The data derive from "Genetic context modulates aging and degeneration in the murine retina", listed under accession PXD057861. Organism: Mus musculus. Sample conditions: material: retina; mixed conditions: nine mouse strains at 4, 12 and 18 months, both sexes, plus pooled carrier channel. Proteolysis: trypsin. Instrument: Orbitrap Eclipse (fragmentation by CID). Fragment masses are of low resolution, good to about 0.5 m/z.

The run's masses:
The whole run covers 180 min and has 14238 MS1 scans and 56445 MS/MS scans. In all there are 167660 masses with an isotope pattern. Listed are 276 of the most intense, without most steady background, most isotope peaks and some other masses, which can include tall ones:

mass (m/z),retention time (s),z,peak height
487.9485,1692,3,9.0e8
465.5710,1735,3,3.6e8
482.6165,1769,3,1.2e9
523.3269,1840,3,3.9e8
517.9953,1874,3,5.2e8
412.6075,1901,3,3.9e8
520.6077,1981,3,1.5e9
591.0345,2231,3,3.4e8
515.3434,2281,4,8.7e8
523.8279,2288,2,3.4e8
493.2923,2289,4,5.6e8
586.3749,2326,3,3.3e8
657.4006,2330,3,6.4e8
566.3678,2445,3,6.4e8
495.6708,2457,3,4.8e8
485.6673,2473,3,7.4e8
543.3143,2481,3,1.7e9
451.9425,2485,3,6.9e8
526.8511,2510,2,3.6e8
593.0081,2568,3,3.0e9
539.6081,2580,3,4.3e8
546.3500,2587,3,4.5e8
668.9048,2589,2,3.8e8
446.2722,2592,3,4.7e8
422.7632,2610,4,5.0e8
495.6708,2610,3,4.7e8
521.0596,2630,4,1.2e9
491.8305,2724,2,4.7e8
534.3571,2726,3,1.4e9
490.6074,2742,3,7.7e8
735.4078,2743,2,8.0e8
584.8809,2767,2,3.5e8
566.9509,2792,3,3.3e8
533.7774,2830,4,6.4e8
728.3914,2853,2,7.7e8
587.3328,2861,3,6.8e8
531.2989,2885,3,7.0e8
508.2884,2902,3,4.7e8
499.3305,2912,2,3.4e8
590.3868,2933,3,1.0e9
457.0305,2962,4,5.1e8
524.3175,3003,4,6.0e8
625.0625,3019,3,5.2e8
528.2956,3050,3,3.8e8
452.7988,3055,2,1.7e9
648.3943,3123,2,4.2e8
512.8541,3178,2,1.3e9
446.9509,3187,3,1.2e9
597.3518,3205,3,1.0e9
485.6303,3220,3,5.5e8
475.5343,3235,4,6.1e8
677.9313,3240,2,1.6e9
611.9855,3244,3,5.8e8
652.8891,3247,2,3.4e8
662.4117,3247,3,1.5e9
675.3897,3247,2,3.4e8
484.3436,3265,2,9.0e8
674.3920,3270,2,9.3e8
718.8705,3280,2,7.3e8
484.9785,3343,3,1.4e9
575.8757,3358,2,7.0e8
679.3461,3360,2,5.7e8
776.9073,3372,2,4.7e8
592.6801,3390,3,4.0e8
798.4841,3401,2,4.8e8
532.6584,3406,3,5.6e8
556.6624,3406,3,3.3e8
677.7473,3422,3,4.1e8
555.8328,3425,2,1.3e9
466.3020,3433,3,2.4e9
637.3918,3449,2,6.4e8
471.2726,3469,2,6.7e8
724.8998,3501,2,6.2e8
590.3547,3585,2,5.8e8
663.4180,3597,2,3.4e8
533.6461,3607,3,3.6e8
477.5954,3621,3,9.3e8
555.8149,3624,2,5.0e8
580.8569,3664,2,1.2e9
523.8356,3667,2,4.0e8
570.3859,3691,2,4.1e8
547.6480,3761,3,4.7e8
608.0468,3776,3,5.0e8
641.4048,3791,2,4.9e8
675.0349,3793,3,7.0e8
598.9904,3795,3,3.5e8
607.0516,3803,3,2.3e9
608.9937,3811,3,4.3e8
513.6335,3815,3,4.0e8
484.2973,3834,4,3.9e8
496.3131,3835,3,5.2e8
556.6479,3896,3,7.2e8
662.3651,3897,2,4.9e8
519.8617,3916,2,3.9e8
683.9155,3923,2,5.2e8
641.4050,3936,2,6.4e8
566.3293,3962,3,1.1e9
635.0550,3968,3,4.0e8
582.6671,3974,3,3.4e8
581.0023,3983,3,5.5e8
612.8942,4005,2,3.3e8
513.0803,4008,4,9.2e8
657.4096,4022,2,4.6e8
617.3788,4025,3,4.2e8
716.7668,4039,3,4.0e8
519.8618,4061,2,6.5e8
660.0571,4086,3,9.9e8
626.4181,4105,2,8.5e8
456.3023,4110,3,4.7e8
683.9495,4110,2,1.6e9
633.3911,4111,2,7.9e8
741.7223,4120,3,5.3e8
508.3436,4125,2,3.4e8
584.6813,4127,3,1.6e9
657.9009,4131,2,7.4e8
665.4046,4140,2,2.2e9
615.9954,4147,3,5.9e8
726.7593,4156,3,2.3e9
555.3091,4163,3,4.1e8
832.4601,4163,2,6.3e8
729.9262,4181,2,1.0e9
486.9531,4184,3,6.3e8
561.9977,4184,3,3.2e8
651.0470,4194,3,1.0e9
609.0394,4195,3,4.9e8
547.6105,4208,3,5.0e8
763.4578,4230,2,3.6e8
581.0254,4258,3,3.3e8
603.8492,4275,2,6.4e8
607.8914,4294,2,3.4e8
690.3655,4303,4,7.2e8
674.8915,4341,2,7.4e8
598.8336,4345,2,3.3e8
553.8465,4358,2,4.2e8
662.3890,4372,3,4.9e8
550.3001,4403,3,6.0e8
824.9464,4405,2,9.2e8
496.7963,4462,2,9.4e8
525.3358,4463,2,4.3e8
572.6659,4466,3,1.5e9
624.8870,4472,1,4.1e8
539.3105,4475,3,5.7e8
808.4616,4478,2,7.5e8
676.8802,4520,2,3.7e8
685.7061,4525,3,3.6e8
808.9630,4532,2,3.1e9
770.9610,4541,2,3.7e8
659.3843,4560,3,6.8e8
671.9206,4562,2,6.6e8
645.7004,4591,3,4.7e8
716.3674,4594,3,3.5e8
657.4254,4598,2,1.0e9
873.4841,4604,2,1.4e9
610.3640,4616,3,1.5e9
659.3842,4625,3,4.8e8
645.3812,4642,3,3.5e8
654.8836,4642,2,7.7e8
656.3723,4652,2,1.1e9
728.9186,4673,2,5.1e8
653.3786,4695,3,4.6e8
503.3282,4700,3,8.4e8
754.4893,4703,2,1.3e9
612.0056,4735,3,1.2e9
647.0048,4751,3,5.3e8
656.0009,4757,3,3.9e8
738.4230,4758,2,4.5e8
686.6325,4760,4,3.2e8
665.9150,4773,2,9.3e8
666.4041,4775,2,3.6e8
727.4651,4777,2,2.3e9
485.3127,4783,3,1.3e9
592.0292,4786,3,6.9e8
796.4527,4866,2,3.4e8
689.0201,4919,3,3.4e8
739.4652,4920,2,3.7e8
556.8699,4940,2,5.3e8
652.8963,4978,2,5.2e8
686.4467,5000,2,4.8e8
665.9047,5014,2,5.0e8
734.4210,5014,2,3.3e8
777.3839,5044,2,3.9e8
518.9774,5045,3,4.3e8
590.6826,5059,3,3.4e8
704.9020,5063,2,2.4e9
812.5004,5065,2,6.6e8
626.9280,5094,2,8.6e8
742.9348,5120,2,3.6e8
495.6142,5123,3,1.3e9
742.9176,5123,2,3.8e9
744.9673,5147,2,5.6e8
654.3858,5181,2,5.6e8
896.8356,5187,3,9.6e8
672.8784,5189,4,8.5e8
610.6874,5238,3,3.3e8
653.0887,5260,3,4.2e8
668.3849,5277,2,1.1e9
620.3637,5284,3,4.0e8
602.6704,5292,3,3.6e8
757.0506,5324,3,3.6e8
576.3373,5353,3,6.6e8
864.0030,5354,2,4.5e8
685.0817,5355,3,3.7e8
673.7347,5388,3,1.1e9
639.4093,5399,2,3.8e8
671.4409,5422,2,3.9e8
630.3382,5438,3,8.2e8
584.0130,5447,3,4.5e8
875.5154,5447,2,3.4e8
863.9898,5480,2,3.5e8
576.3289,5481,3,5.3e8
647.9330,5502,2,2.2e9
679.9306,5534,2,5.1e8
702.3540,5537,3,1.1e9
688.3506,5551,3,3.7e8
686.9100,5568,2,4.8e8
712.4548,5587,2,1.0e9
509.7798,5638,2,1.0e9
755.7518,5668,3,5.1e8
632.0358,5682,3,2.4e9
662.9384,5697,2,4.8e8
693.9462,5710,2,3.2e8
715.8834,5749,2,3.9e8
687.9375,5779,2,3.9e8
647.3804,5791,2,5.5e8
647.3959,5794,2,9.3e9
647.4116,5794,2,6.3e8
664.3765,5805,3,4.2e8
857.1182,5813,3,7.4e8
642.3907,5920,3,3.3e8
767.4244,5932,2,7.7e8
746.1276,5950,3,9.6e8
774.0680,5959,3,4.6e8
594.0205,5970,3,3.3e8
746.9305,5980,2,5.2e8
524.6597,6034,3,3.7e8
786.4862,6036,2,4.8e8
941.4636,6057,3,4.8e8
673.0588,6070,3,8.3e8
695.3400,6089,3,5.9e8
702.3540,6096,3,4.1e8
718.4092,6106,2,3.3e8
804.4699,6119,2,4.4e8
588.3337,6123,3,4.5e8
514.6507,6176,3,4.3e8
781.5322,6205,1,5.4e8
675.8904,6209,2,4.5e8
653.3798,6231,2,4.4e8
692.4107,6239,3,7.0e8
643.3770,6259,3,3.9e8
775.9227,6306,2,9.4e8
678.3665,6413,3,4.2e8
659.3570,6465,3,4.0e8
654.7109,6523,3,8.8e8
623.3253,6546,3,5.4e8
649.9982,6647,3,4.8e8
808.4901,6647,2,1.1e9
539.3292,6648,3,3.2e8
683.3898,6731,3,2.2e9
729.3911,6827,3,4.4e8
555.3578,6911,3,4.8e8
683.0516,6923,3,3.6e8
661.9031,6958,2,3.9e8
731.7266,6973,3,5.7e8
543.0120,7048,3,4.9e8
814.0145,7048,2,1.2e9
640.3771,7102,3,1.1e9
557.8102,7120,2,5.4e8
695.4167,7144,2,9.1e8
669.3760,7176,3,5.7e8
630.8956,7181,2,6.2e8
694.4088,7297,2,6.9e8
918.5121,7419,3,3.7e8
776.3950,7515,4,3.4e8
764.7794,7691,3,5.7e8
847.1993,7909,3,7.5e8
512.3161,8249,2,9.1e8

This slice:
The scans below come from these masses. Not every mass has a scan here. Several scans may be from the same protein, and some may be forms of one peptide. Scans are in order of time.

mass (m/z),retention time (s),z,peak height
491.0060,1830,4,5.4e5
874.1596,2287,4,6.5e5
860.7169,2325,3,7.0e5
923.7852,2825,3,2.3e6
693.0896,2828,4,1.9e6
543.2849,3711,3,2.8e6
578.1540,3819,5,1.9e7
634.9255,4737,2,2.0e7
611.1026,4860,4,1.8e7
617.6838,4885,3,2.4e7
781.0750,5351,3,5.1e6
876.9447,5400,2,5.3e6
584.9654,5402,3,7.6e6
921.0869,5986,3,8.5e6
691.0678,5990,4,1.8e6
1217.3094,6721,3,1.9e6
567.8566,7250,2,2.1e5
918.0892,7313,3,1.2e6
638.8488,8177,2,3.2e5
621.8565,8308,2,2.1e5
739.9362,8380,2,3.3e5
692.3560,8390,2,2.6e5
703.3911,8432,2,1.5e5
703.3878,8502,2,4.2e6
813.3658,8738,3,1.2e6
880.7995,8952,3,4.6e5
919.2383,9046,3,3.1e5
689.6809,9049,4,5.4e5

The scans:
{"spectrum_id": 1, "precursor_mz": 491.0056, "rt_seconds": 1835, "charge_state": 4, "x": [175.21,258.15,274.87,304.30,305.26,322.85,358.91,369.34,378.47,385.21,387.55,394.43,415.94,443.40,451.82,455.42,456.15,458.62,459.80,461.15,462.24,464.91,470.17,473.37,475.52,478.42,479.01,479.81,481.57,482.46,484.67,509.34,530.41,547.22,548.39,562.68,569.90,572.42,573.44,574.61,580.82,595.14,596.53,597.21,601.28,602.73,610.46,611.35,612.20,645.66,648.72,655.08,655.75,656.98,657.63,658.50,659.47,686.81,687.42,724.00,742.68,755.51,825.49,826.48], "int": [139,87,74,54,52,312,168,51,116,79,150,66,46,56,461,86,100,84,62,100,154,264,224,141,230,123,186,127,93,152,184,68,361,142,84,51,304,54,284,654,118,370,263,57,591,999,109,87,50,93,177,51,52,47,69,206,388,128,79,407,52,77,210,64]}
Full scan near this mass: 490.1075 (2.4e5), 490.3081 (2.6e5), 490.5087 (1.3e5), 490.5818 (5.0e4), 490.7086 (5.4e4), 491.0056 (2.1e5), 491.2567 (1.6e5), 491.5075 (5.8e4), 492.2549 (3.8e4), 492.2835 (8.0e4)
Suggested sequence: [TMTpro]-RQPEEDEEELARR - confident
Source protein: AP-3 complex subunit delta-1 (Ap3d1, O54774)
Assigned peaks:
175.21: y1
322.85: y5(2+)
385.21: y3-17
387.55: y6(2+)
451.82: y7(2+)
461.15: b1
509.34: y8(2+)
530.41: b6(2+)
572.42: b2-17
595.14: b7(2+)
596.53: b12(3+)
658.50: a3
659.47: b8(2+)
686.81: y11(2+)
724.00: b9(2+)

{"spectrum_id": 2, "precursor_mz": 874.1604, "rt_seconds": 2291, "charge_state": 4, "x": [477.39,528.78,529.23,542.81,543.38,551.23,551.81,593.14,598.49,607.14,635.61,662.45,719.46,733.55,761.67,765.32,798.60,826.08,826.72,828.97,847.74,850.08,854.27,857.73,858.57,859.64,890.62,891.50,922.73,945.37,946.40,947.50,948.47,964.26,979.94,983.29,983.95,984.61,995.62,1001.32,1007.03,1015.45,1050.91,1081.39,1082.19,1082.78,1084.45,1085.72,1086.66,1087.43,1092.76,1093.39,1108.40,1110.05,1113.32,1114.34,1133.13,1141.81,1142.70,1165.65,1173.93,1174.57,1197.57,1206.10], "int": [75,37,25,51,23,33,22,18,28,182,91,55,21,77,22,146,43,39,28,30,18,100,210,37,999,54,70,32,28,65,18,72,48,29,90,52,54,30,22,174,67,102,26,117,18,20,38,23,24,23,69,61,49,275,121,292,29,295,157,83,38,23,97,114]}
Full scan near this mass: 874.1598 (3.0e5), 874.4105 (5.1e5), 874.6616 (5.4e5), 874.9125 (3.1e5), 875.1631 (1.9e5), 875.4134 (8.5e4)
Suggested sequence: [TMTpro]-GDQGPMGHQGPVGQEGEP[Oxidation]GRP[Oxidation]GSP[Oxidation]GLP[Oxidation]GM[Oxidation]P[Oxidation]GR - leaning
Source protein: Collagen alpha-2(IV) chain (Col4a2, P08122), if the peptide is right
Assigned peaks:
477.39: b2
607.14: b9(2+)
635.61: b10(2+)
850.08: y25(3+)
922.73: y18(2+)
947.50: b7
948.47: b7 iso1
1015.45: y20(2+) or y10-17
1084.45: b8
1113.32: y22(2+)
1141.81: y23(2+)

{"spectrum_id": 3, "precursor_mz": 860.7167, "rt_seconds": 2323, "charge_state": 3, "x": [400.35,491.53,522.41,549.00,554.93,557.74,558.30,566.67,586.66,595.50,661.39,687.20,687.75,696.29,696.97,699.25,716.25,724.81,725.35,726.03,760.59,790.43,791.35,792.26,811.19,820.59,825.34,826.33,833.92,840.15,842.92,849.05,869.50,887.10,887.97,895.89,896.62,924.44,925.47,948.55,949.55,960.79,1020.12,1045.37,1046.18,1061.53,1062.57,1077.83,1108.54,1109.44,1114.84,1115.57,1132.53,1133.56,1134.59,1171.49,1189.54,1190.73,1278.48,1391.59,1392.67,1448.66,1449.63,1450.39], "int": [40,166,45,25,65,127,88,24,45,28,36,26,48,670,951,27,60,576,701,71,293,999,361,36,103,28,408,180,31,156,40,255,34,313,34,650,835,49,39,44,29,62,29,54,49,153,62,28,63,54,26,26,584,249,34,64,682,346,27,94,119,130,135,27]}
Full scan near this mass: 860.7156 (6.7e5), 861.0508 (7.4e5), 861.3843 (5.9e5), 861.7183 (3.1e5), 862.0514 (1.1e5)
Suggested sequence: [TMTpro]-GEP[Oxidation]GEP[Oxidation]GTAGP[Oxidation]P[Oxidation]GPSVGDEDSM[Oxidation]R - leaning
Source protein: Collagen alpha-2(IV) chain (Col4a2, P08122), if the peptide is right
Assigned peaks:
554.93: y10(2+)
661.39: b4
696.29: y13(2+)
724.81: y14(2+)
760.59: y15(2+)
790.43: b5
791.35: b5 iso1
811.19: y16(2+)
825.34: y7
826.33: y7 iso1
869.50: b16-18(2+)
887.10: y18-18(2+)
895.89: y18(2+)
924.44: y8
1020.12: b19-18(2+)
1045.37: y21(2+)
1061.53: b8
1062.57: b8 iso1
1108.54: y10
1109.44: y10 iso1
1132.53: b9
1133.56: b9 iso1
1171.49: b10-18
1189.54: b10
1190.73: b10 iso1
1278.48: y12
1391.59: y13
1448.66: y14
1449.63: y14 iso1

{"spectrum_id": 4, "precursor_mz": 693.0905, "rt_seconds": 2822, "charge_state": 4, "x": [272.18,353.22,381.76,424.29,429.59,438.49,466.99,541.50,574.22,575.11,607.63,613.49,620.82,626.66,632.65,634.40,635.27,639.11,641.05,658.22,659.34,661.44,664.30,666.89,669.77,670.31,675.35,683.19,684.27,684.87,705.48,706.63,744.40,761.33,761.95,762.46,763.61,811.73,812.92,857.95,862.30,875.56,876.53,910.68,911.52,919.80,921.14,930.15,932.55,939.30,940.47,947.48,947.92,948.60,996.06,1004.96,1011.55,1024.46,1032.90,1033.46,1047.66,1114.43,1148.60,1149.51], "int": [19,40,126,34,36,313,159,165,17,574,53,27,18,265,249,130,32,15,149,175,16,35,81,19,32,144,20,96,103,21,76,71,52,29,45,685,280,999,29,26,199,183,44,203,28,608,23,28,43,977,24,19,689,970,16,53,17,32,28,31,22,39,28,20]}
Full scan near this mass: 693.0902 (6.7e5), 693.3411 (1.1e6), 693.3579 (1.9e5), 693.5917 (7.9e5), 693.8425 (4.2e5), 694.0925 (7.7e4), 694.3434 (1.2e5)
Suggested sequence: [TMTpro]-AEEAGIGDTPNQEDQAAGHVTQAR - fairly confident
Source protein: a variant or close relative of Microtubule-associated protein tau (Mapt, P10637)
Assigned peaks:
381.76: b5(2+)
438.49: b6(2+)
466.99: b7(2+)
541.50: y15(3+)
575.11: y16(3+) or b9(2+)
626.66: y18-18(3+) or y18-17(3+)
632.65: y18(3+)
634.40: b3
635.27: b3 iso1
670.31: y19(3+)
705.48: b4
762.46: b5
763.61: b5 iso1
811.73: y15(2+)
862.30: y16(2+)
875.56: b6
876.53: b6 iso1
910.68: y9 or y17-18(2+)
919.80: y17(2+)
932.55: b7
947.92: y18(2+)
1047.66: b8
1148.60: b9
1149.51: b9 iso1

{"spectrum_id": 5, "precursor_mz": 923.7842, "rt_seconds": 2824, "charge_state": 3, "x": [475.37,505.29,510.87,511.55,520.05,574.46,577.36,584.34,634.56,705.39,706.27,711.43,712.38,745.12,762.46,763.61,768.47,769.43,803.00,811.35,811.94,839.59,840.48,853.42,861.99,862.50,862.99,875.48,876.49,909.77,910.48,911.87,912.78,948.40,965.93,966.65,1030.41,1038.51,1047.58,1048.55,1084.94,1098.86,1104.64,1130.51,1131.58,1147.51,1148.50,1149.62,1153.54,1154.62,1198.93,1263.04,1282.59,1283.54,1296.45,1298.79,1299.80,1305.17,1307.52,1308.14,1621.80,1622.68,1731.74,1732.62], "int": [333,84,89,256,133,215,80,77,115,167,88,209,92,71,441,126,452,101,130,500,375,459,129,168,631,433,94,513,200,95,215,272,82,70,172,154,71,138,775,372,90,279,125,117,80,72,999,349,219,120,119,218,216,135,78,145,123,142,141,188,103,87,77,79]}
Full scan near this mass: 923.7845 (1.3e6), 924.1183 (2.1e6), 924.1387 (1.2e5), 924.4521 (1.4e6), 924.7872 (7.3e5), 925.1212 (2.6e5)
The same neutral mass as scan 4, at another charge and at about the same time. Shared peaks include that scan's b3, b4, b5, b6, b8, y15(2+), y16(2+) and y18(2+).
Suggested sequence: [TMTpro]-AEEAGIGDTPNQEDQAAGHVTQAR - confident
Source protein: a variant or close relative of Microtubule-associated protein tau (Mapt, P10637)
Assigned peaks:
475.37: y4
505.29: b2
520.05: y10(2+)
574.46: y5
577.36: y11(2+)
634.56: b3
705.39: b4
706.27: b4 iso1
711.43: y6
712.38: y6 iso1
762.46: b5
763.61: b5 iso1
768.47: y7
769.43: y7 iso1
811.35: y15(2+)
839.59: y8
840.48: y8 iso1
861.99: y16(2+)
875.48: b6
876.49: b6 iso1
910.48: y9
948.40: y18(2+)
965.93: b16(2+)
1038.51: y10
1047.58: b8
1048.55: b8 iso1
1098.86: b19(2+)
1130.51: b9-18
1131.58: b9-18 iso1
1148.50: b9 or b20(2+)
1153.54: y11
1154.62: y11 iso1
1198.93: b21(2+)
1263.04: b22(2+)
1282.59: y12
1283.54: y12 iso1
1621.80: y15
1622.68: y15 iso1
1731.74: b14
1732.62: b14 iso1

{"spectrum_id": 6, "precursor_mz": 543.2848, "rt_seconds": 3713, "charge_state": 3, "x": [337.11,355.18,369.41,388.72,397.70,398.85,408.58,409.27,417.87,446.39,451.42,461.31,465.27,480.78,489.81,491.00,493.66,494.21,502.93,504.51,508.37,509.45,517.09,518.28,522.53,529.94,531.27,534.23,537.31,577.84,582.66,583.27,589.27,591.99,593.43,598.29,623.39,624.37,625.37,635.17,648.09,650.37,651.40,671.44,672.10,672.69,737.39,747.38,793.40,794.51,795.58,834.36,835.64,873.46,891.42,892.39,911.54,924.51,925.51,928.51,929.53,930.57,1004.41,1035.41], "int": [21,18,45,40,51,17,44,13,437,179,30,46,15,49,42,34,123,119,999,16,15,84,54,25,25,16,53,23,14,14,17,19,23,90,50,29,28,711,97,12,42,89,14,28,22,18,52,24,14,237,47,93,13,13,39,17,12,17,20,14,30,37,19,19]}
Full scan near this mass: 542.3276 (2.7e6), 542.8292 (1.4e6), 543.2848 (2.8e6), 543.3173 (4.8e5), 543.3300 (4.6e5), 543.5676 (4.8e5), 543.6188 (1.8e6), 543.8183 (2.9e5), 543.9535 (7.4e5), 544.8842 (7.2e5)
Suggested sequence: [TMTpro]-VGYP[Oxidation]GPSGFP[Oxidation]GTR - leaning
Source protein: Collagen alpha-2(IV) chain (Col4a2, P08122), if the peptide is right
Assigned peaks:
417.87: y8(2+)
461.31: b2
480.78: b7-18(2+)
489.81: b7(2+)
494.21: y10-17(2+) or y10-18(2+)
502.93: y10(2+)
509.45: b8-18(2+)
591.99: b9(2+)
593.43: y5
624.37: b3
625.37: b3 iso1
650.37: y6
651.40: y6 iso1
794.51: b5
795.58: b5 iso1
834.36: y8

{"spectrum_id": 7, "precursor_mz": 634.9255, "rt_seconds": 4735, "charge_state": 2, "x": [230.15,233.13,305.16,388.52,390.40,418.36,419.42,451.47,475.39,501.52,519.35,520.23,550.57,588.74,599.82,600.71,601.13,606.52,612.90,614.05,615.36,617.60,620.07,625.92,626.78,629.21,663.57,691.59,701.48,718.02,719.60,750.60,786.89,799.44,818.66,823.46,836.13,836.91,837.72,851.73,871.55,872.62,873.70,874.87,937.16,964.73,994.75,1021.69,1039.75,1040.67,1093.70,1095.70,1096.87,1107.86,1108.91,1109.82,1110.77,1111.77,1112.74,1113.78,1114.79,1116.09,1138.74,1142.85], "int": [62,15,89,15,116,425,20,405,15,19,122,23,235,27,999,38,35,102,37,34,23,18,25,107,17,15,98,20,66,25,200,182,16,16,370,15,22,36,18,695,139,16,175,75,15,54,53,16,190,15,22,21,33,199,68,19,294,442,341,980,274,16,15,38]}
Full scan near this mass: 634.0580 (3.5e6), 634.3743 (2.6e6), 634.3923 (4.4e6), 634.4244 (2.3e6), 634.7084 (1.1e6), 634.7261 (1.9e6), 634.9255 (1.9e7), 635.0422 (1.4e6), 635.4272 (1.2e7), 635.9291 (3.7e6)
Suggested sequence: not identified

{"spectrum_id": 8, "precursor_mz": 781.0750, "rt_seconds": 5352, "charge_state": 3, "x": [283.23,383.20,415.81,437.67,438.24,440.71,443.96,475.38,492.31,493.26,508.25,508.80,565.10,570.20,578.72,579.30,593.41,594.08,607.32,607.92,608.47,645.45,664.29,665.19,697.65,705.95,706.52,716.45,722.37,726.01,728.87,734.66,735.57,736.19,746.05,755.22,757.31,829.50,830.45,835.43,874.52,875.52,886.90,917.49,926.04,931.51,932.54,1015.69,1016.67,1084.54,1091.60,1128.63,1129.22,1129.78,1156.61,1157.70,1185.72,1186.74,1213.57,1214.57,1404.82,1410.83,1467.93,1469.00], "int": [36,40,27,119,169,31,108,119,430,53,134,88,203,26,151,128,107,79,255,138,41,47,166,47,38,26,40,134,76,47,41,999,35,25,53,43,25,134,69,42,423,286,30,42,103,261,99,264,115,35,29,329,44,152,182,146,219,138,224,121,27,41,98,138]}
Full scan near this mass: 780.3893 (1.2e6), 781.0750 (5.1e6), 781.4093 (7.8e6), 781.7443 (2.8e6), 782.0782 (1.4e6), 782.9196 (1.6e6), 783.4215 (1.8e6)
Suggested sequence: [TMTpro]-GLP[Oxidation]GALGEIGPQGPP[Oxidation]GDP[Oxidation]GFR - leaning
Source protein: Collagen alpha-2(IV) chain (Col4a2, P08122), if the peptide is right
Assigned peaks:
437.67: y8(2+)
443.96: b7(2+)
475.38: b2
492.31: y4
493.26: y4 iso1
565.10: b9(2+)
578.72: y11(2+)
593.41: b10(2+)
607.32: y5
645.45: b4
664.29: y6
665.19: y6 iso1
705.95: b12(2+)
716.45: b5
734.66: b13(2+)
829.50: b6
874.52: y8
875.52: y8 iso1
931.51: y9
932.54: y9 iso1
1015.69: b8
1016.67: b8 iso1
1128.63: b9
1156.61: y11
1157.70: y11 iso1
1185.72: b10
1186.74: b10 iso1
1213.57: y12
1214.57: y12 iso1
1410.83: b12
1467.93: b13

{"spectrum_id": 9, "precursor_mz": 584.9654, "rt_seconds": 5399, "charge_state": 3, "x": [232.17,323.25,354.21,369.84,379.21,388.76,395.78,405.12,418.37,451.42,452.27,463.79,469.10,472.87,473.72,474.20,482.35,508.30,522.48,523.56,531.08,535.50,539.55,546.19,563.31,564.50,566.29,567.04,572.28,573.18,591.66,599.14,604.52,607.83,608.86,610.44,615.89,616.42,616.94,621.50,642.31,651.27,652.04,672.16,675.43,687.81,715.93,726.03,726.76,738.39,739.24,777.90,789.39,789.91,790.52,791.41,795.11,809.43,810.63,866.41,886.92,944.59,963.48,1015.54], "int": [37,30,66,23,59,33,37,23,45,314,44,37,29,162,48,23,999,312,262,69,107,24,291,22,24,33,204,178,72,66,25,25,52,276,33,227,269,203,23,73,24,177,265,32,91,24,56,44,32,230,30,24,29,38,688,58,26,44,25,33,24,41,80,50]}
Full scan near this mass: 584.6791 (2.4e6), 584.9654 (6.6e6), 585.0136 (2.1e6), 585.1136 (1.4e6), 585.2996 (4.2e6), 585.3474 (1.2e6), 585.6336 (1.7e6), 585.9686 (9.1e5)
Suggested sequence: [TMTpro]-LWADPGAQAC[Carbamidomethyl]FGR - confident
Source protein: Guanine nucleotide-binding protein G(z) subunit alpha (Gnaz, O70443)
Assigned peaks:
232.17: y2
369.84: y6(2+)
379.21: y3
418.37: b1
472.87: b6(2+)
482.35: y9(2+)
508.30: b7(2+)
539.55: y10(2+)
566.29: y11-18(2+)
604.52: b2
607.83: b9(2+)
610.44: y5
675.43: b3
738.39: y6
739.24: y6 iso1
789.91: b12(2+)
790.52: b4
791.41: b4 iso1
809.43: y7
866.41: y8
944.59: b6
963.48: y9
1015.54: b7

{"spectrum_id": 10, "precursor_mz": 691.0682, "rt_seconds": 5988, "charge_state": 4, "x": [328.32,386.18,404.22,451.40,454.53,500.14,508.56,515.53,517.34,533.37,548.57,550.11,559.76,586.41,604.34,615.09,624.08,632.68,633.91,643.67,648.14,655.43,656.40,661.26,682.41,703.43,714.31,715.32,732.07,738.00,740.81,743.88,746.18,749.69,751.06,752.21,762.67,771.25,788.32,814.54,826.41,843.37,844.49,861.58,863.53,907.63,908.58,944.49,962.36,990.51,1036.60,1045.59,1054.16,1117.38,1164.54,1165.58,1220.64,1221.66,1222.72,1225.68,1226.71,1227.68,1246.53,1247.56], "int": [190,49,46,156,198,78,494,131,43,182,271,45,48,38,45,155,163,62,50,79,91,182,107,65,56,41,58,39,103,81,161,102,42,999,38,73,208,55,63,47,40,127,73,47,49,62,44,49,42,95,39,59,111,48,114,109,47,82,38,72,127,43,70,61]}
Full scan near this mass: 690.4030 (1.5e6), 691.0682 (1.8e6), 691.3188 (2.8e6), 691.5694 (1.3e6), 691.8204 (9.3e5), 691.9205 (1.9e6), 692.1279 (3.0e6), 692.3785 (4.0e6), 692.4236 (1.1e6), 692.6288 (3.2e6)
Suggested sequence: [Acetyl]-METEQPEETFPNTETNGEFGK[TMTpro] - fairly confident
Source protein: Heterogeneous nuclear ribonucleoprotein K (Hnrnpk, P61979)
Assigned peaks:
328.32: y3(2+)
386.18: b3-18
404.22: b3
451.40: y1
508.56: y2
533.37: b4
624.08: b10-18(2+)
655.43: y3
661.26: b5
749.69: y11(2+)
1054.16: b18(2+)

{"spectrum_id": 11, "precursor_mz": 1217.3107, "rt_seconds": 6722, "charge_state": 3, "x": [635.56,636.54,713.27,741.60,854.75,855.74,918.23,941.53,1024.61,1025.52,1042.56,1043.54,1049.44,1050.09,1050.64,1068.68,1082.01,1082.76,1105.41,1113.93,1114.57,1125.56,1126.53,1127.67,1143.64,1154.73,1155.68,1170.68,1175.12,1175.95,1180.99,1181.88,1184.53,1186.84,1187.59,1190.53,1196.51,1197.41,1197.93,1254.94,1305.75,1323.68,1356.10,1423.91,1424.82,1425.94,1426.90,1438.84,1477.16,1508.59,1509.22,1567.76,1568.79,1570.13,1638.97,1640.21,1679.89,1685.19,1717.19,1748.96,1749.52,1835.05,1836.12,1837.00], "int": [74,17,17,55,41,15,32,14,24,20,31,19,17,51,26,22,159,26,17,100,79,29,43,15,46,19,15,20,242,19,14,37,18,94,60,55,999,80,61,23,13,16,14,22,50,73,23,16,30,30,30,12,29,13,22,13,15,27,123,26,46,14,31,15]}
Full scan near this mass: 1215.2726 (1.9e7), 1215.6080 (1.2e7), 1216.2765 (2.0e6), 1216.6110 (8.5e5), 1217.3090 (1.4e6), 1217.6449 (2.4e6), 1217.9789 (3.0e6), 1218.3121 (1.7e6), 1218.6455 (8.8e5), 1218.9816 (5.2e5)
Suggested sequence: [TMTpro]-SYWLSTTAPLPM[Oxidation]M[Oxidation]PVAEEEIK[TMTpro]PYISR - fairly confident
Source protein: Collagen alpha-2(IV) chain (Col4a2, P08122)
Assigned peaks:
635.56: y5
636.54: y5 iso1
741.60: b3
854.75: b4
855.74: b4 iso1
918.23: y13(2+)
1024.61: b6-18
1025.52: b6-18 iso1
1042.56: b6
1043.54: b6 iso1
1050.64: y6-17
1113.93: y16(2+)
1143.64: b7
1186.84: a8
1196.51: b8-18
1197.41: b8-18 iso1
1424.82: b10
1508.59: b21(2+)
1638.97: y11

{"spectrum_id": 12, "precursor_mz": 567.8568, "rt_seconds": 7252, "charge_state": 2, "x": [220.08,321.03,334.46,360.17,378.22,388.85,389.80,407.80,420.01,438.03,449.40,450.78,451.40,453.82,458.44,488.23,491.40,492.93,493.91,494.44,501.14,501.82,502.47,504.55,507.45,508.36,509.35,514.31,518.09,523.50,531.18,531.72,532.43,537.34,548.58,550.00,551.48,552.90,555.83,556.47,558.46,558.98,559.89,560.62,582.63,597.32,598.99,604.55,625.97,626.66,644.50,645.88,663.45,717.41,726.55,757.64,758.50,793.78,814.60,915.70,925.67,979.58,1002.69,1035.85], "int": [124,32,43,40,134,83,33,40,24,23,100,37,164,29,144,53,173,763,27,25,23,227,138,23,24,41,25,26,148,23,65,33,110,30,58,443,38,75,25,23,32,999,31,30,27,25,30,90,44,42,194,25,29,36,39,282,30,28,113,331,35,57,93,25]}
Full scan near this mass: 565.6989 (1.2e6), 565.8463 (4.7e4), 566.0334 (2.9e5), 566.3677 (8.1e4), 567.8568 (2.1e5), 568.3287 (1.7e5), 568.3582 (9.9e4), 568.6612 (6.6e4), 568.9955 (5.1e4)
Suggested sequence: [TMTpro]-LLLLGTSN - confident
Source protein: Guanine nucleotide-binding protein G(z) subunit alpha (Gnaz, O70443)
Assigned peaks:
220.08: y2
360.17: y4-18
378.22: y4
491.40: y5
558.98: precursor-18(2+)
604.55: y6
644.50: b3
717.41: y7
757.64: b4
758.50: b4 iso1
814.60: b5
915.70: b6
1002.69: b7

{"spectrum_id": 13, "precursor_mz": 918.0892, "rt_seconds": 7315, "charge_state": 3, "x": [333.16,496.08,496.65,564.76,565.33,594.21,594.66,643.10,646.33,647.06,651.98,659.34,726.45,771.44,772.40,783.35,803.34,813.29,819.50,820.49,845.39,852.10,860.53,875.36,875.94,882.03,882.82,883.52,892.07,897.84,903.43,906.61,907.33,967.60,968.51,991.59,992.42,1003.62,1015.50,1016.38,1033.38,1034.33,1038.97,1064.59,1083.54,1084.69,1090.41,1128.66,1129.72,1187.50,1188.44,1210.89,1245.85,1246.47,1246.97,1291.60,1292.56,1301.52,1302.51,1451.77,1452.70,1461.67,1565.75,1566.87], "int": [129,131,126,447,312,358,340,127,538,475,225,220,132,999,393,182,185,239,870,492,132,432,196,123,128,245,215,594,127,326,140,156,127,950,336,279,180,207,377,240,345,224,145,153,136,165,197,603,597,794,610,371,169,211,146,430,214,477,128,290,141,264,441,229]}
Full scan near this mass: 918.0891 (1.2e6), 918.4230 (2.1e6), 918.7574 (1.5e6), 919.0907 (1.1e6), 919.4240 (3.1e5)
Suggested sequence: [TMTpro]-FSTMPFLYC[Carbamidomethyl]NPGDVC[Carbamidomethyl]YYASR - confident
Source protein: Collagen alpha-2(IV) chain (Col4a2, P08122)
Assigned peaks:
333.16: y3
594.21: y10(2+)
659.34: y5
726.45: b9(2+)
771.44: b4
772.40: b4 iso1
783.35: b10(2+)
813.29: y13(2+)
819.50: y6
820.49: y6 iso1
860.53: b12(2+) or y14-18(2+)
967.60: b14(2+)
991.59: y16(2+)
1015.50: b6
1033.38: y8
1034.33: y8 iso1
1090.41: y9
1128.66: b7
1187.50: y10
1188.44: y10 iso1
1210.89: b17(2+)
1246.47: b18(2+)
1291.60: b8
1292.56: b8 iso1
1301.52: y11
1302.51: y11 iso1
1451.77: b9
1452.70: b9 iso1
1461.67: y12
1565.75: b10
1566.87: b10 iso1

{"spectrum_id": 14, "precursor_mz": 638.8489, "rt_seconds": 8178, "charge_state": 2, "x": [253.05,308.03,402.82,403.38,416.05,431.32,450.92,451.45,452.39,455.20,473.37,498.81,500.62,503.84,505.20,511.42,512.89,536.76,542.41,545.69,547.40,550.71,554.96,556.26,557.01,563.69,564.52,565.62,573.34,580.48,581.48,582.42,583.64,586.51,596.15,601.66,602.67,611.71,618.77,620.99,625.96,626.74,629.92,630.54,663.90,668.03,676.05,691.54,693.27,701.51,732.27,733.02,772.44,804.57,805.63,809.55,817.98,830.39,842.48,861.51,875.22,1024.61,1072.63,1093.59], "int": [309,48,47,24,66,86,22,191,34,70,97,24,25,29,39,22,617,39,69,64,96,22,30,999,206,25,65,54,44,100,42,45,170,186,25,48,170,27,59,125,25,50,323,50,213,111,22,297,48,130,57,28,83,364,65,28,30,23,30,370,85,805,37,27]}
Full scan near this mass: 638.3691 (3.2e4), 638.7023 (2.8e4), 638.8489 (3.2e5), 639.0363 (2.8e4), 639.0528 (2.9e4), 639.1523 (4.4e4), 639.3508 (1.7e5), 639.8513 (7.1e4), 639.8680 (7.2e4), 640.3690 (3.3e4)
Suggested sequence: [TMTpro]-SLWIGYSF - confident
Source protein: Collagen alpha-2(IV) chain (Col4a2, P08122) (or a close relative)
Assigned peaks:
253.05: y2
416.05: y3
455.20: y4-18
473.37: y4
586.51: y5
629.92: precursor-18(2+)
691.54: b3
772.44: y6
804.57: b4
805.63: b4 iso1
861.51: b5
1024.61: b6
1093.59: b7-18

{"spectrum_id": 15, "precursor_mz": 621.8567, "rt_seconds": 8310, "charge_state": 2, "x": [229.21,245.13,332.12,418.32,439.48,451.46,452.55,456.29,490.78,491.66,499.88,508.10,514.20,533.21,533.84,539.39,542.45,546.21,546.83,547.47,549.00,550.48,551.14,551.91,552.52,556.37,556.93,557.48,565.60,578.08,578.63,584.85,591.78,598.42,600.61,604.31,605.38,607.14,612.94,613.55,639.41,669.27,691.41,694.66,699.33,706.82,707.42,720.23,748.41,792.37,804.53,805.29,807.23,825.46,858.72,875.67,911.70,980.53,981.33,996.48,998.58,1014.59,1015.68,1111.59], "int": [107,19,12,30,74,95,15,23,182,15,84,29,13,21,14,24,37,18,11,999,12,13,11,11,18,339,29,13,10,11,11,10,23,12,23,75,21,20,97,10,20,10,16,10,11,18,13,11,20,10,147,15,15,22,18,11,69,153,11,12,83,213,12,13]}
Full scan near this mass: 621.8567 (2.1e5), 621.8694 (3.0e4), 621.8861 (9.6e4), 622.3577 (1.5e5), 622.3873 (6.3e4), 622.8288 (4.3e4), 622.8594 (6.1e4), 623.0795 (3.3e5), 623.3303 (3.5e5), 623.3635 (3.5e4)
Suggested sequence: [TMTpro]-LWSGYSLL - fairly confident
Source protein: Collagen alpha-2(IV) chain (Col4a2, P08122)
Assigned peaks:
418.32: b1
604.31: b2
605.38: b2 iso1
612.94: precursor-18(2+)
825.46: y7
911.70: b5
980.53: b6-18
981.33: b6-18 iso1
998.58: b6

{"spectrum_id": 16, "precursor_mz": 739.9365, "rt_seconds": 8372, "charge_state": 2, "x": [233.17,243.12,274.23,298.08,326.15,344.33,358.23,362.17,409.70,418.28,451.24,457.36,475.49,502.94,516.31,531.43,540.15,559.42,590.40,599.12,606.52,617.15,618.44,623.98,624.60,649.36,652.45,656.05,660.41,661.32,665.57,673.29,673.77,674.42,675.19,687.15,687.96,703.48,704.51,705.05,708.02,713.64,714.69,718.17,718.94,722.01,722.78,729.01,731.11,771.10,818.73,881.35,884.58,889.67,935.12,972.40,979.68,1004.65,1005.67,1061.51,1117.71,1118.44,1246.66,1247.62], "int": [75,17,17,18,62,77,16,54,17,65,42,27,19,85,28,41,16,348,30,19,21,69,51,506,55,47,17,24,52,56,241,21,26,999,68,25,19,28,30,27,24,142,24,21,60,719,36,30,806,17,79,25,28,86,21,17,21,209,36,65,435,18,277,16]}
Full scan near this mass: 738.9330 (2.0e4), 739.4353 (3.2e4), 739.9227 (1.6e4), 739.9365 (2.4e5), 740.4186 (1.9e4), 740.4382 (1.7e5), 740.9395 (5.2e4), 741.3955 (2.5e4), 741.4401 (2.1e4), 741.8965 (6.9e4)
Suggested sequence: [TMTpro]-ILSISADIETI - confident
Source protein: Heterogeneous nuclear ribonucleoprotein K (Hnrnpk, P61979)
Assigned peaks:
233.17: y2
362.17: y3
418.28: b1
531.43: b2
618.44: b3
661.32: y6
703.48: a4
713.64: b4-18
714.69: b4-18 iso1
731.11: precursor-18(2+)
889.67: b6
1004.65: b7
1005.67: b7 iso1
1061.51: y10
1117.71: b8
1246.66: b9
1247.62: b9 iso1

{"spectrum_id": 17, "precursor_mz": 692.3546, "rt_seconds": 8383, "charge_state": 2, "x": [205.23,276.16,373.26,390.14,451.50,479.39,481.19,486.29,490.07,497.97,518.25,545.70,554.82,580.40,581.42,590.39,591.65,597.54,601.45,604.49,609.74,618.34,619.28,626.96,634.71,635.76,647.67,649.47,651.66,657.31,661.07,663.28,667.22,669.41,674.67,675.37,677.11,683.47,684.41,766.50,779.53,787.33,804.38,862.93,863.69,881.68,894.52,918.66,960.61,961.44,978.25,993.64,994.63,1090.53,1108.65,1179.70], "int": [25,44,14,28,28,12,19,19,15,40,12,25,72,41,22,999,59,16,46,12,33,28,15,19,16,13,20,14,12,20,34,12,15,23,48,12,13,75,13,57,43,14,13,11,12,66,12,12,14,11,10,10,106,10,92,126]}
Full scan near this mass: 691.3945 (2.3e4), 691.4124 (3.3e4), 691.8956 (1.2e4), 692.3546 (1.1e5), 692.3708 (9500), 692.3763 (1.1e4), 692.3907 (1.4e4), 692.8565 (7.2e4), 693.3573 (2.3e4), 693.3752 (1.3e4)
Suggested sequence: [TMTpro]-FQWDLNAW - confident
Source protein: Transcription intermediary factor 1-beta (Trim28, Q62318)
Assigned peaks:
205.23: y1
276.16: y2
390.14: y3
580.40: b2
601.45: y5-17
618.34: y5
619.28: y5 iso1
683.47: precursor-18(2+)
766.50: b3
881.68: b4
994.63: b5
1108.65: b6
1179.70: b7

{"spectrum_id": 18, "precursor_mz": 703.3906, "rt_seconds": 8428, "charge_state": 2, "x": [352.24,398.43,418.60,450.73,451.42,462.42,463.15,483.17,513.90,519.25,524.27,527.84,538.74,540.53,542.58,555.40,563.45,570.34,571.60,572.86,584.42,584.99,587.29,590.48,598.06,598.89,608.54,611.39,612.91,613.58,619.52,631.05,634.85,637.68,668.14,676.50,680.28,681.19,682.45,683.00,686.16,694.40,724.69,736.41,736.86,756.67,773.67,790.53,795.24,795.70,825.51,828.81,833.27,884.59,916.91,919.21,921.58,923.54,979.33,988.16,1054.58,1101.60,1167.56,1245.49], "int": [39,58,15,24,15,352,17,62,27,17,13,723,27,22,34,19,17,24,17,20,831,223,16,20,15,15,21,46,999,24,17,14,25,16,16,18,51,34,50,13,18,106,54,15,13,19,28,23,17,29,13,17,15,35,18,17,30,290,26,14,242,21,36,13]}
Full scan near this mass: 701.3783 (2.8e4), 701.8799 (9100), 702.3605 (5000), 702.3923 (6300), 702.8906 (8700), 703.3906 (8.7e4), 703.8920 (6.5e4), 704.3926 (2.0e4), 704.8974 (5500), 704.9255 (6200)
Suggested sequence: [TMTpro]-LTYLQMLGY - fairly confident
Source protein: AP-3 complex subunit delta-1 (Ap3d1, O54774)
Assigned peaks:
352.24: y3
483.17: y4
611.39: y5
682.45: b3
694.40: precursor-18(2+)
795.70: b4
923.54: b5
1054.58: b6
1167.56: b7

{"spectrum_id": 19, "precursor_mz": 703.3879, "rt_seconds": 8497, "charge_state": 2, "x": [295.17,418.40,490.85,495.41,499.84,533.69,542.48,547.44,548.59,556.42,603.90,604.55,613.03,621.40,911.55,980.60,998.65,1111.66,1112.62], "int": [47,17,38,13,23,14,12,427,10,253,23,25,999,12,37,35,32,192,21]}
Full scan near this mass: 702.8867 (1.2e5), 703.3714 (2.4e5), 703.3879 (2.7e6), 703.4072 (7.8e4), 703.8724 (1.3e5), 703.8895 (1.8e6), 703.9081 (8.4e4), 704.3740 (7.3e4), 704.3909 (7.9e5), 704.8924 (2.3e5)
Against scan 15, this peptide measures about 163.06 Da heavier. Recurring here: scan 15's b1, b2, b5 and b6.
Suggested sequence: [TMTpro]-LWSGYSLLY - fairly confident
Source protein: Collagen alpha-2(IV) chain (Col4a2, P08122)
Assigned peaks:
295.17: y2
418.40: b1
604.55: b2
911.55: b5
980.60: b6-18
998.65: b6
1111.66: b7
1112.62: b7 iso1

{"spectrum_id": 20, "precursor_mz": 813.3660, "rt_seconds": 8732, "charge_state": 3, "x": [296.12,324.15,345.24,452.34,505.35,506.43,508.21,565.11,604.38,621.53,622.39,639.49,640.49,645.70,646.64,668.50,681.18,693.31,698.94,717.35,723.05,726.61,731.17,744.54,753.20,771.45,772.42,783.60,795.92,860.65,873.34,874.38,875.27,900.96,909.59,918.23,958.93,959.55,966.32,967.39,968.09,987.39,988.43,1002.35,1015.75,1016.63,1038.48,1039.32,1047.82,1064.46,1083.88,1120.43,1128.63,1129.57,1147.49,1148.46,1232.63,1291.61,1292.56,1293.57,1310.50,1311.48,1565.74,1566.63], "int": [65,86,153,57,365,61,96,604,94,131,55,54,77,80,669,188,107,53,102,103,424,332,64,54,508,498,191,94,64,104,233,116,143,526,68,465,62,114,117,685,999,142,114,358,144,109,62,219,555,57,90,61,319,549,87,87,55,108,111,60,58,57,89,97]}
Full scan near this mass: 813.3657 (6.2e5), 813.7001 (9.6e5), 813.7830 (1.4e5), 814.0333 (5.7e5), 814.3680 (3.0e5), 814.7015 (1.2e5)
Compared with scan 13, the neutral mass is about 314.17 Da lighter. The peaks in common include scan 13's b4, b7, b8, b9(2+), b10, b10(2+) and b14(2+). Moved by the same mass: that scan's y5 to 345.24 (y2 here), y6 to 505.35 (y3 here), y10 to 873.34 (y7 here), y11 to 987.39 (y8 here), y12 to 1147.49 (y9 here).
Suggested sequence: [TMTpro]-FSTMPFLYC[Carbamidomethyl]NPGDVC[Carbamidomethyl]YY - confident
Source protein: Collagen alpha-2(IV) chain (Col4a2, P08122)
Assigned peaks:
345.24: y2
452.34: b1
505.35: y3
506.43: y3 iso1
604.38: y4
640.49: b3
646.64: b8(2+)
717.35: b9-18(2+)
726.61: b9(2+)
771.45: b4
772.42: b4 iso1
783.60: b10(2+)
860.65: b12(2+)
873.34: y7
874.38: y7 iso1
918.23: b13(2+)
967.39: b14(2+)
987.39: y8
988.43: y8 iso1
1038.48: b15-18(2+)
1047.82: b15(2+)
1128.63: b7
1147.49: y9
1291.61: b8
1292.56: y10-18
1293.57: y10-18 iso1
1310.50: y10
1311.48: y10 iso1
1565.74: b10
1566.63: b10 iso1

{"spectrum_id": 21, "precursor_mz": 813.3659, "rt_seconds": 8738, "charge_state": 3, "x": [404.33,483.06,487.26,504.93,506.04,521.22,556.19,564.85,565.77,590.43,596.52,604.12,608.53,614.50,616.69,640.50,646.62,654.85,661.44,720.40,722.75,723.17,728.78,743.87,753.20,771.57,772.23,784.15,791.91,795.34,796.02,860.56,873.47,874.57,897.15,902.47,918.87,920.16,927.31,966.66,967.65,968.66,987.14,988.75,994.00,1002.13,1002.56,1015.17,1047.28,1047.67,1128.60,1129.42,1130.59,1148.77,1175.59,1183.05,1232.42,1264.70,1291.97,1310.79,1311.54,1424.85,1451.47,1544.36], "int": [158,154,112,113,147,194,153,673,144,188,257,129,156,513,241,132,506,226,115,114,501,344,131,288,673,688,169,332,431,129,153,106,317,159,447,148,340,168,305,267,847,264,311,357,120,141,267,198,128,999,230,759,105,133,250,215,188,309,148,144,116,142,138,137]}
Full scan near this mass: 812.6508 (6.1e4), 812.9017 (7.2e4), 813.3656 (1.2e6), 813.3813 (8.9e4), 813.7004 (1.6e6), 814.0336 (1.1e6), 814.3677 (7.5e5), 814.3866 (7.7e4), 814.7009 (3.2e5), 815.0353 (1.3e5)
Same precursor as scan 20 and at about the same time. Shared peaks include scan 20's b4, b7, b8(2+), b12(2+), b14(2+), b15(2+), y4 and y7.
Suggested sequence: [TMTpro]-FSTMPFLYC[Carbamidomethyl]NPGDVC[Carbamidomethyl]YY - confident
Source protein: Collagen alpha-2(IV) chain (Col4a2, P08122)
Assigned peaks:
487.26: y3-18
604.12: y4
640.50: b3
646.62: b8(2+)
771.57: b4
860.56: b12(2+)
873.47: y7
874.57: y7 iso1
967.65: b14(2+)
1047.67: b15(2+)
1128.60: b7
1129.42: b16(2+)

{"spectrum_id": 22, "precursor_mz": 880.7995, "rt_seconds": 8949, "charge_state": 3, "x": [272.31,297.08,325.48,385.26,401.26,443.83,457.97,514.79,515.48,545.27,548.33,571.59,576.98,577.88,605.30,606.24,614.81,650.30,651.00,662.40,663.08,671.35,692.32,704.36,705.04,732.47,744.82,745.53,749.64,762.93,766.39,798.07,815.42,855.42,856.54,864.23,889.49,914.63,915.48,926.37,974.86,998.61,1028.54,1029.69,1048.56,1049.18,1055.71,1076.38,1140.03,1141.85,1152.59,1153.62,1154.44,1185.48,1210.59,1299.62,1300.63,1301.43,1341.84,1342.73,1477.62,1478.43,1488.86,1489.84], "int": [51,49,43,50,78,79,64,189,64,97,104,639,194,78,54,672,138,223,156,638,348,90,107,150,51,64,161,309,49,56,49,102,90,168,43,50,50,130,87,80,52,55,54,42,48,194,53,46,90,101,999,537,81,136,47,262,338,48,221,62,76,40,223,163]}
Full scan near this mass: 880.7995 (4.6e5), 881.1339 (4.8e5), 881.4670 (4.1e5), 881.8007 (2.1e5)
Suggested sequence: [TMTpro]-LDGNPINLSLFPEAYFC[Carbamidomethyl]LPR - confident
Source protein: Opticin (Optc, Q920A0)
Assigned peaks:
272.31: y2
385.26: y3
401.26: b5(2+)
514.79: b7(2+)
545.27: y4
571.59: b8(2+)
576.98: y9(2+)
614.81: b9(2+)
650.30: y10(2+)
662.40: b10-18(2+)
671.35: b10(2+)
692.32: y5
704.36: b4
744.82: b11(2+)
798.07: y13-18(2+)
855.42: y6
856.54: y6 iso1
864.23: y14(2+)
914.63: b6
915.48: b6 iso1
926.37: y7
1028.54: b7
1029.69: b7 iso1
1048.56: b16(2+)
1152.59: y9
1153.62: y9 iso1
1185.48: b18(2+)
1210.59: b9-18
1299.62: y10
1341.84: b10
1342.73: b10 iso1
1488.86: b11
1489.84: b11 iso1

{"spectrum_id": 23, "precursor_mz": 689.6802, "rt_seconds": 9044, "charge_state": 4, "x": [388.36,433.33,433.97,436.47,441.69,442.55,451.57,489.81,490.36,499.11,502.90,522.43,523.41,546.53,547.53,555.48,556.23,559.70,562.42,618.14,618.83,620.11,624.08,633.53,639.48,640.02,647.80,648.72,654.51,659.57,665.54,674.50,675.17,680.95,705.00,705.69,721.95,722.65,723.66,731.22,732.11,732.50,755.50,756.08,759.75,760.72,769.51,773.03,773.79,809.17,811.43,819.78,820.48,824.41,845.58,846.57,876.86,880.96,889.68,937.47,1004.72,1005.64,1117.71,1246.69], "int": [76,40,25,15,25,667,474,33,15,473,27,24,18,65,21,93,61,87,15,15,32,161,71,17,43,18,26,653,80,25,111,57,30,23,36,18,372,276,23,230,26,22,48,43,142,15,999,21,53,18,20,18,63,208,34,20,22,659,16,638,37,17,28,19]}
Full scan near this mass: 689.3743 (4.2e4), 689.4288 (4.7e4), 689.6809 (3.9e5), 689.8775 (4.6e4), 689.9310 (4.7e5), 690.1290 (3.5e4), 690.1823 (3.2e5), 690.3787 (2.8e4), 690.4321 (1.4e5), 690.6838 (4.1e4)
Suggested sequence: [TMTpro]-ILSISADIETIGEILK[TMTpro]K[TMTpro] - confident
Source protein: Heterogeneous nuclear ribonucleoprotein K (Hnrnpk, P61979)
Assigned peaks:
442.55: y2(2+)
451.57: y1
499.11: y3(2+)
555.48: y4(2+)
559.70: b8(2+)
620.11: y5(2+)
624.08: b9(2+)
648.72: y6(2+)
665.54: b10-18(2+)
674.50: b10(2+)
705.00: y7(2+)
721.95: b11-18(2+)
731.22: b11(2+)
755.50: y8(2+)
759.75: b12(2+)
824.41: b13(2+)
876.86: y10(2+)
880.96: b14(2+)
937.47: b15(2+)
1117.71: b8
1246.69: b9

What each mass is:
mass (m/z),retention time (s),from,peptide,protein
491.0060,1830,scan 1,[TMTpro]-RQPEEDEEELARR,Ap3d1
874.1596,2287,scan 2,[TMTpro]-GDQGPMGHQGPVGQEGEP[Oxidation]GRP[Oxidation]GSP[Oxidation]GLP[Oxidation]GM[Oxidation]P[Oxidation]GR (uncertain),"Col4a2, if the peptide is right"
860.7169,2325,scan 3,[TMTpro]-GEP[Oxidation]GEP[Oxidation]GTAGP[Oxidation]P[Oxidation]GPSVGDEDSM[Oxidation]R (uncertain),"Col4a2, if the peptide is right"
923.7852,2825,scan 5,[TMTpro]-AEEAGIGDTPNQEDQAAGHVTQAR,a variant or close relative of Mapt
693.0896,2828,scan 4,[TMTpro]-AEEAGIGDTPNQEDQAAGHVTQAR,a variant or close relative of Mapt
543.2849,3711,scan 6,[TMTpro]-VGYP[Oxidation]GPSGFP[Oxidation]GTR (uncertain),"Col4a2, if the peptide is right"
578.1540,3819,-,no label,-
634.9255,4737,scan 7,no label,-
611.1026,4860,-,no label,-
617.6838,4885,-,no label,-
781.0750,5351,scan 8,[TMTpro]-GLP[Oxidation]GALGEIGPQGPP[Oxidation]GDP[Oxidation]GFR (uncertain),"Col4a2, if the peptide is right"
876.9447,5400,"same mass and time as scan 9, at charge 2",[TMTpro]-LWADPGAQAC[Carbamidomethyl]FGR,Gnaz
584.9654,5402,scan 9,[TMTpro]-LWADPGAQAC[Carbamidomethyl]FGR,Gnaz
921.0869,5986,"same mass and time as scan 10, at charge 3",[Acetyl]-METEQPEETFPNTETNGEFGK[TMTpro],Hnrnpk
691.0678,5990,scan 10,[Acetyl]-METEQPEETFPNTETNGEFGK[TMTpro],Hnrnpk
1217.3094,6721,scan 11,[TMTpro]-SYWLSTTAPLPM[Oxidation]M[Oxidation]PVAEEEIK[TMTpro]PYISR,Col4a2
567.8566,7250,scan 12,[TMTpro]-LLLLGTSN,Gnaz
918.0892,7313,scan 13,[TMTpro]-FSTMPFLYC[Carbamidomethyl]NPGDVC[Carbamidomethyl]YYASR,Col4a2
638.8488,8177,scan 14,[TMTpro]-SLWIGYSF,Col4a2 (or a close relative)
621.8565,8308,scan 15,[TMTpro]-LWSGYSLL,Col4a2
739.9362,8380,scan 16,[TMTpro]-ILSISADIETI,Hnrnpk
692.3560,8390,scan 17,[TMTpro]-FQWDLNAW,Trim28
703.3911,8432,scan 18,[TMTpro]-LTYLQMLGY,Ap3d1
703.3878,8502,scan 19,[TMTpro]-LWSGYSLLY,Col4a2
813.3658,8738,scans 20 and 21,[TMTpro]-FSTMPFLYC[Carbamidomethyl]NPGDVC[Carbamidomethyl]YY,Col4a2
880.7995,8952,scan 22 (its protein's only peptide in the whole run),[TMTpro]-LDGNPINLSLFPEAYFC[Carbamidomethyl]LPR,Optc (rests on one peptide)
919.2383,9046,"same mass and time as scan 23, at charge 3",[TMTpro]-ILSISADIETIGEILK[TMTpro]K[TMTpro],Hnrnpk
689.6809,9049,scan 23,[TMTpro]-ILSISADIETIGEILK[TMTpro]K[TMTpro],Hnrnpk

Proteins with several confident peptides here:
- Scans 1 and 18: 2 peptides of AP-3 complex subunit delta-1 (Ap3d1, O54774). These scans cover residues 62-70 and 656-668 of its 1199 residues.
- Scans 9 and 12: 2 peptides of Guanine nucleotide-binding protein G(z) subunit alpha (Gnaz, O70443). These scans cover residues 36-43 and 131-143 of its 355 residues.
- Scans 10, 16 and 23: 3 peptides of Heterogeneous nuclear ribonucleoprotein K (Hnrnpk, P61979). These scans cover residues 1-21 and 87-103 of its 463 residues.
- Scans 11, 13, 14, 15, 19, 20 and 21: 6 peptides of Collagen alpha-2(IV) chain (Col4a2, P08122). These scans cover residues 1506-1514, 1536-1555, 1559-1584 and 1613-1620 of its 1707 residues. 1 of the peptides could also come from a close relative. Scans 2, 3, 6 and 8 may belong here too.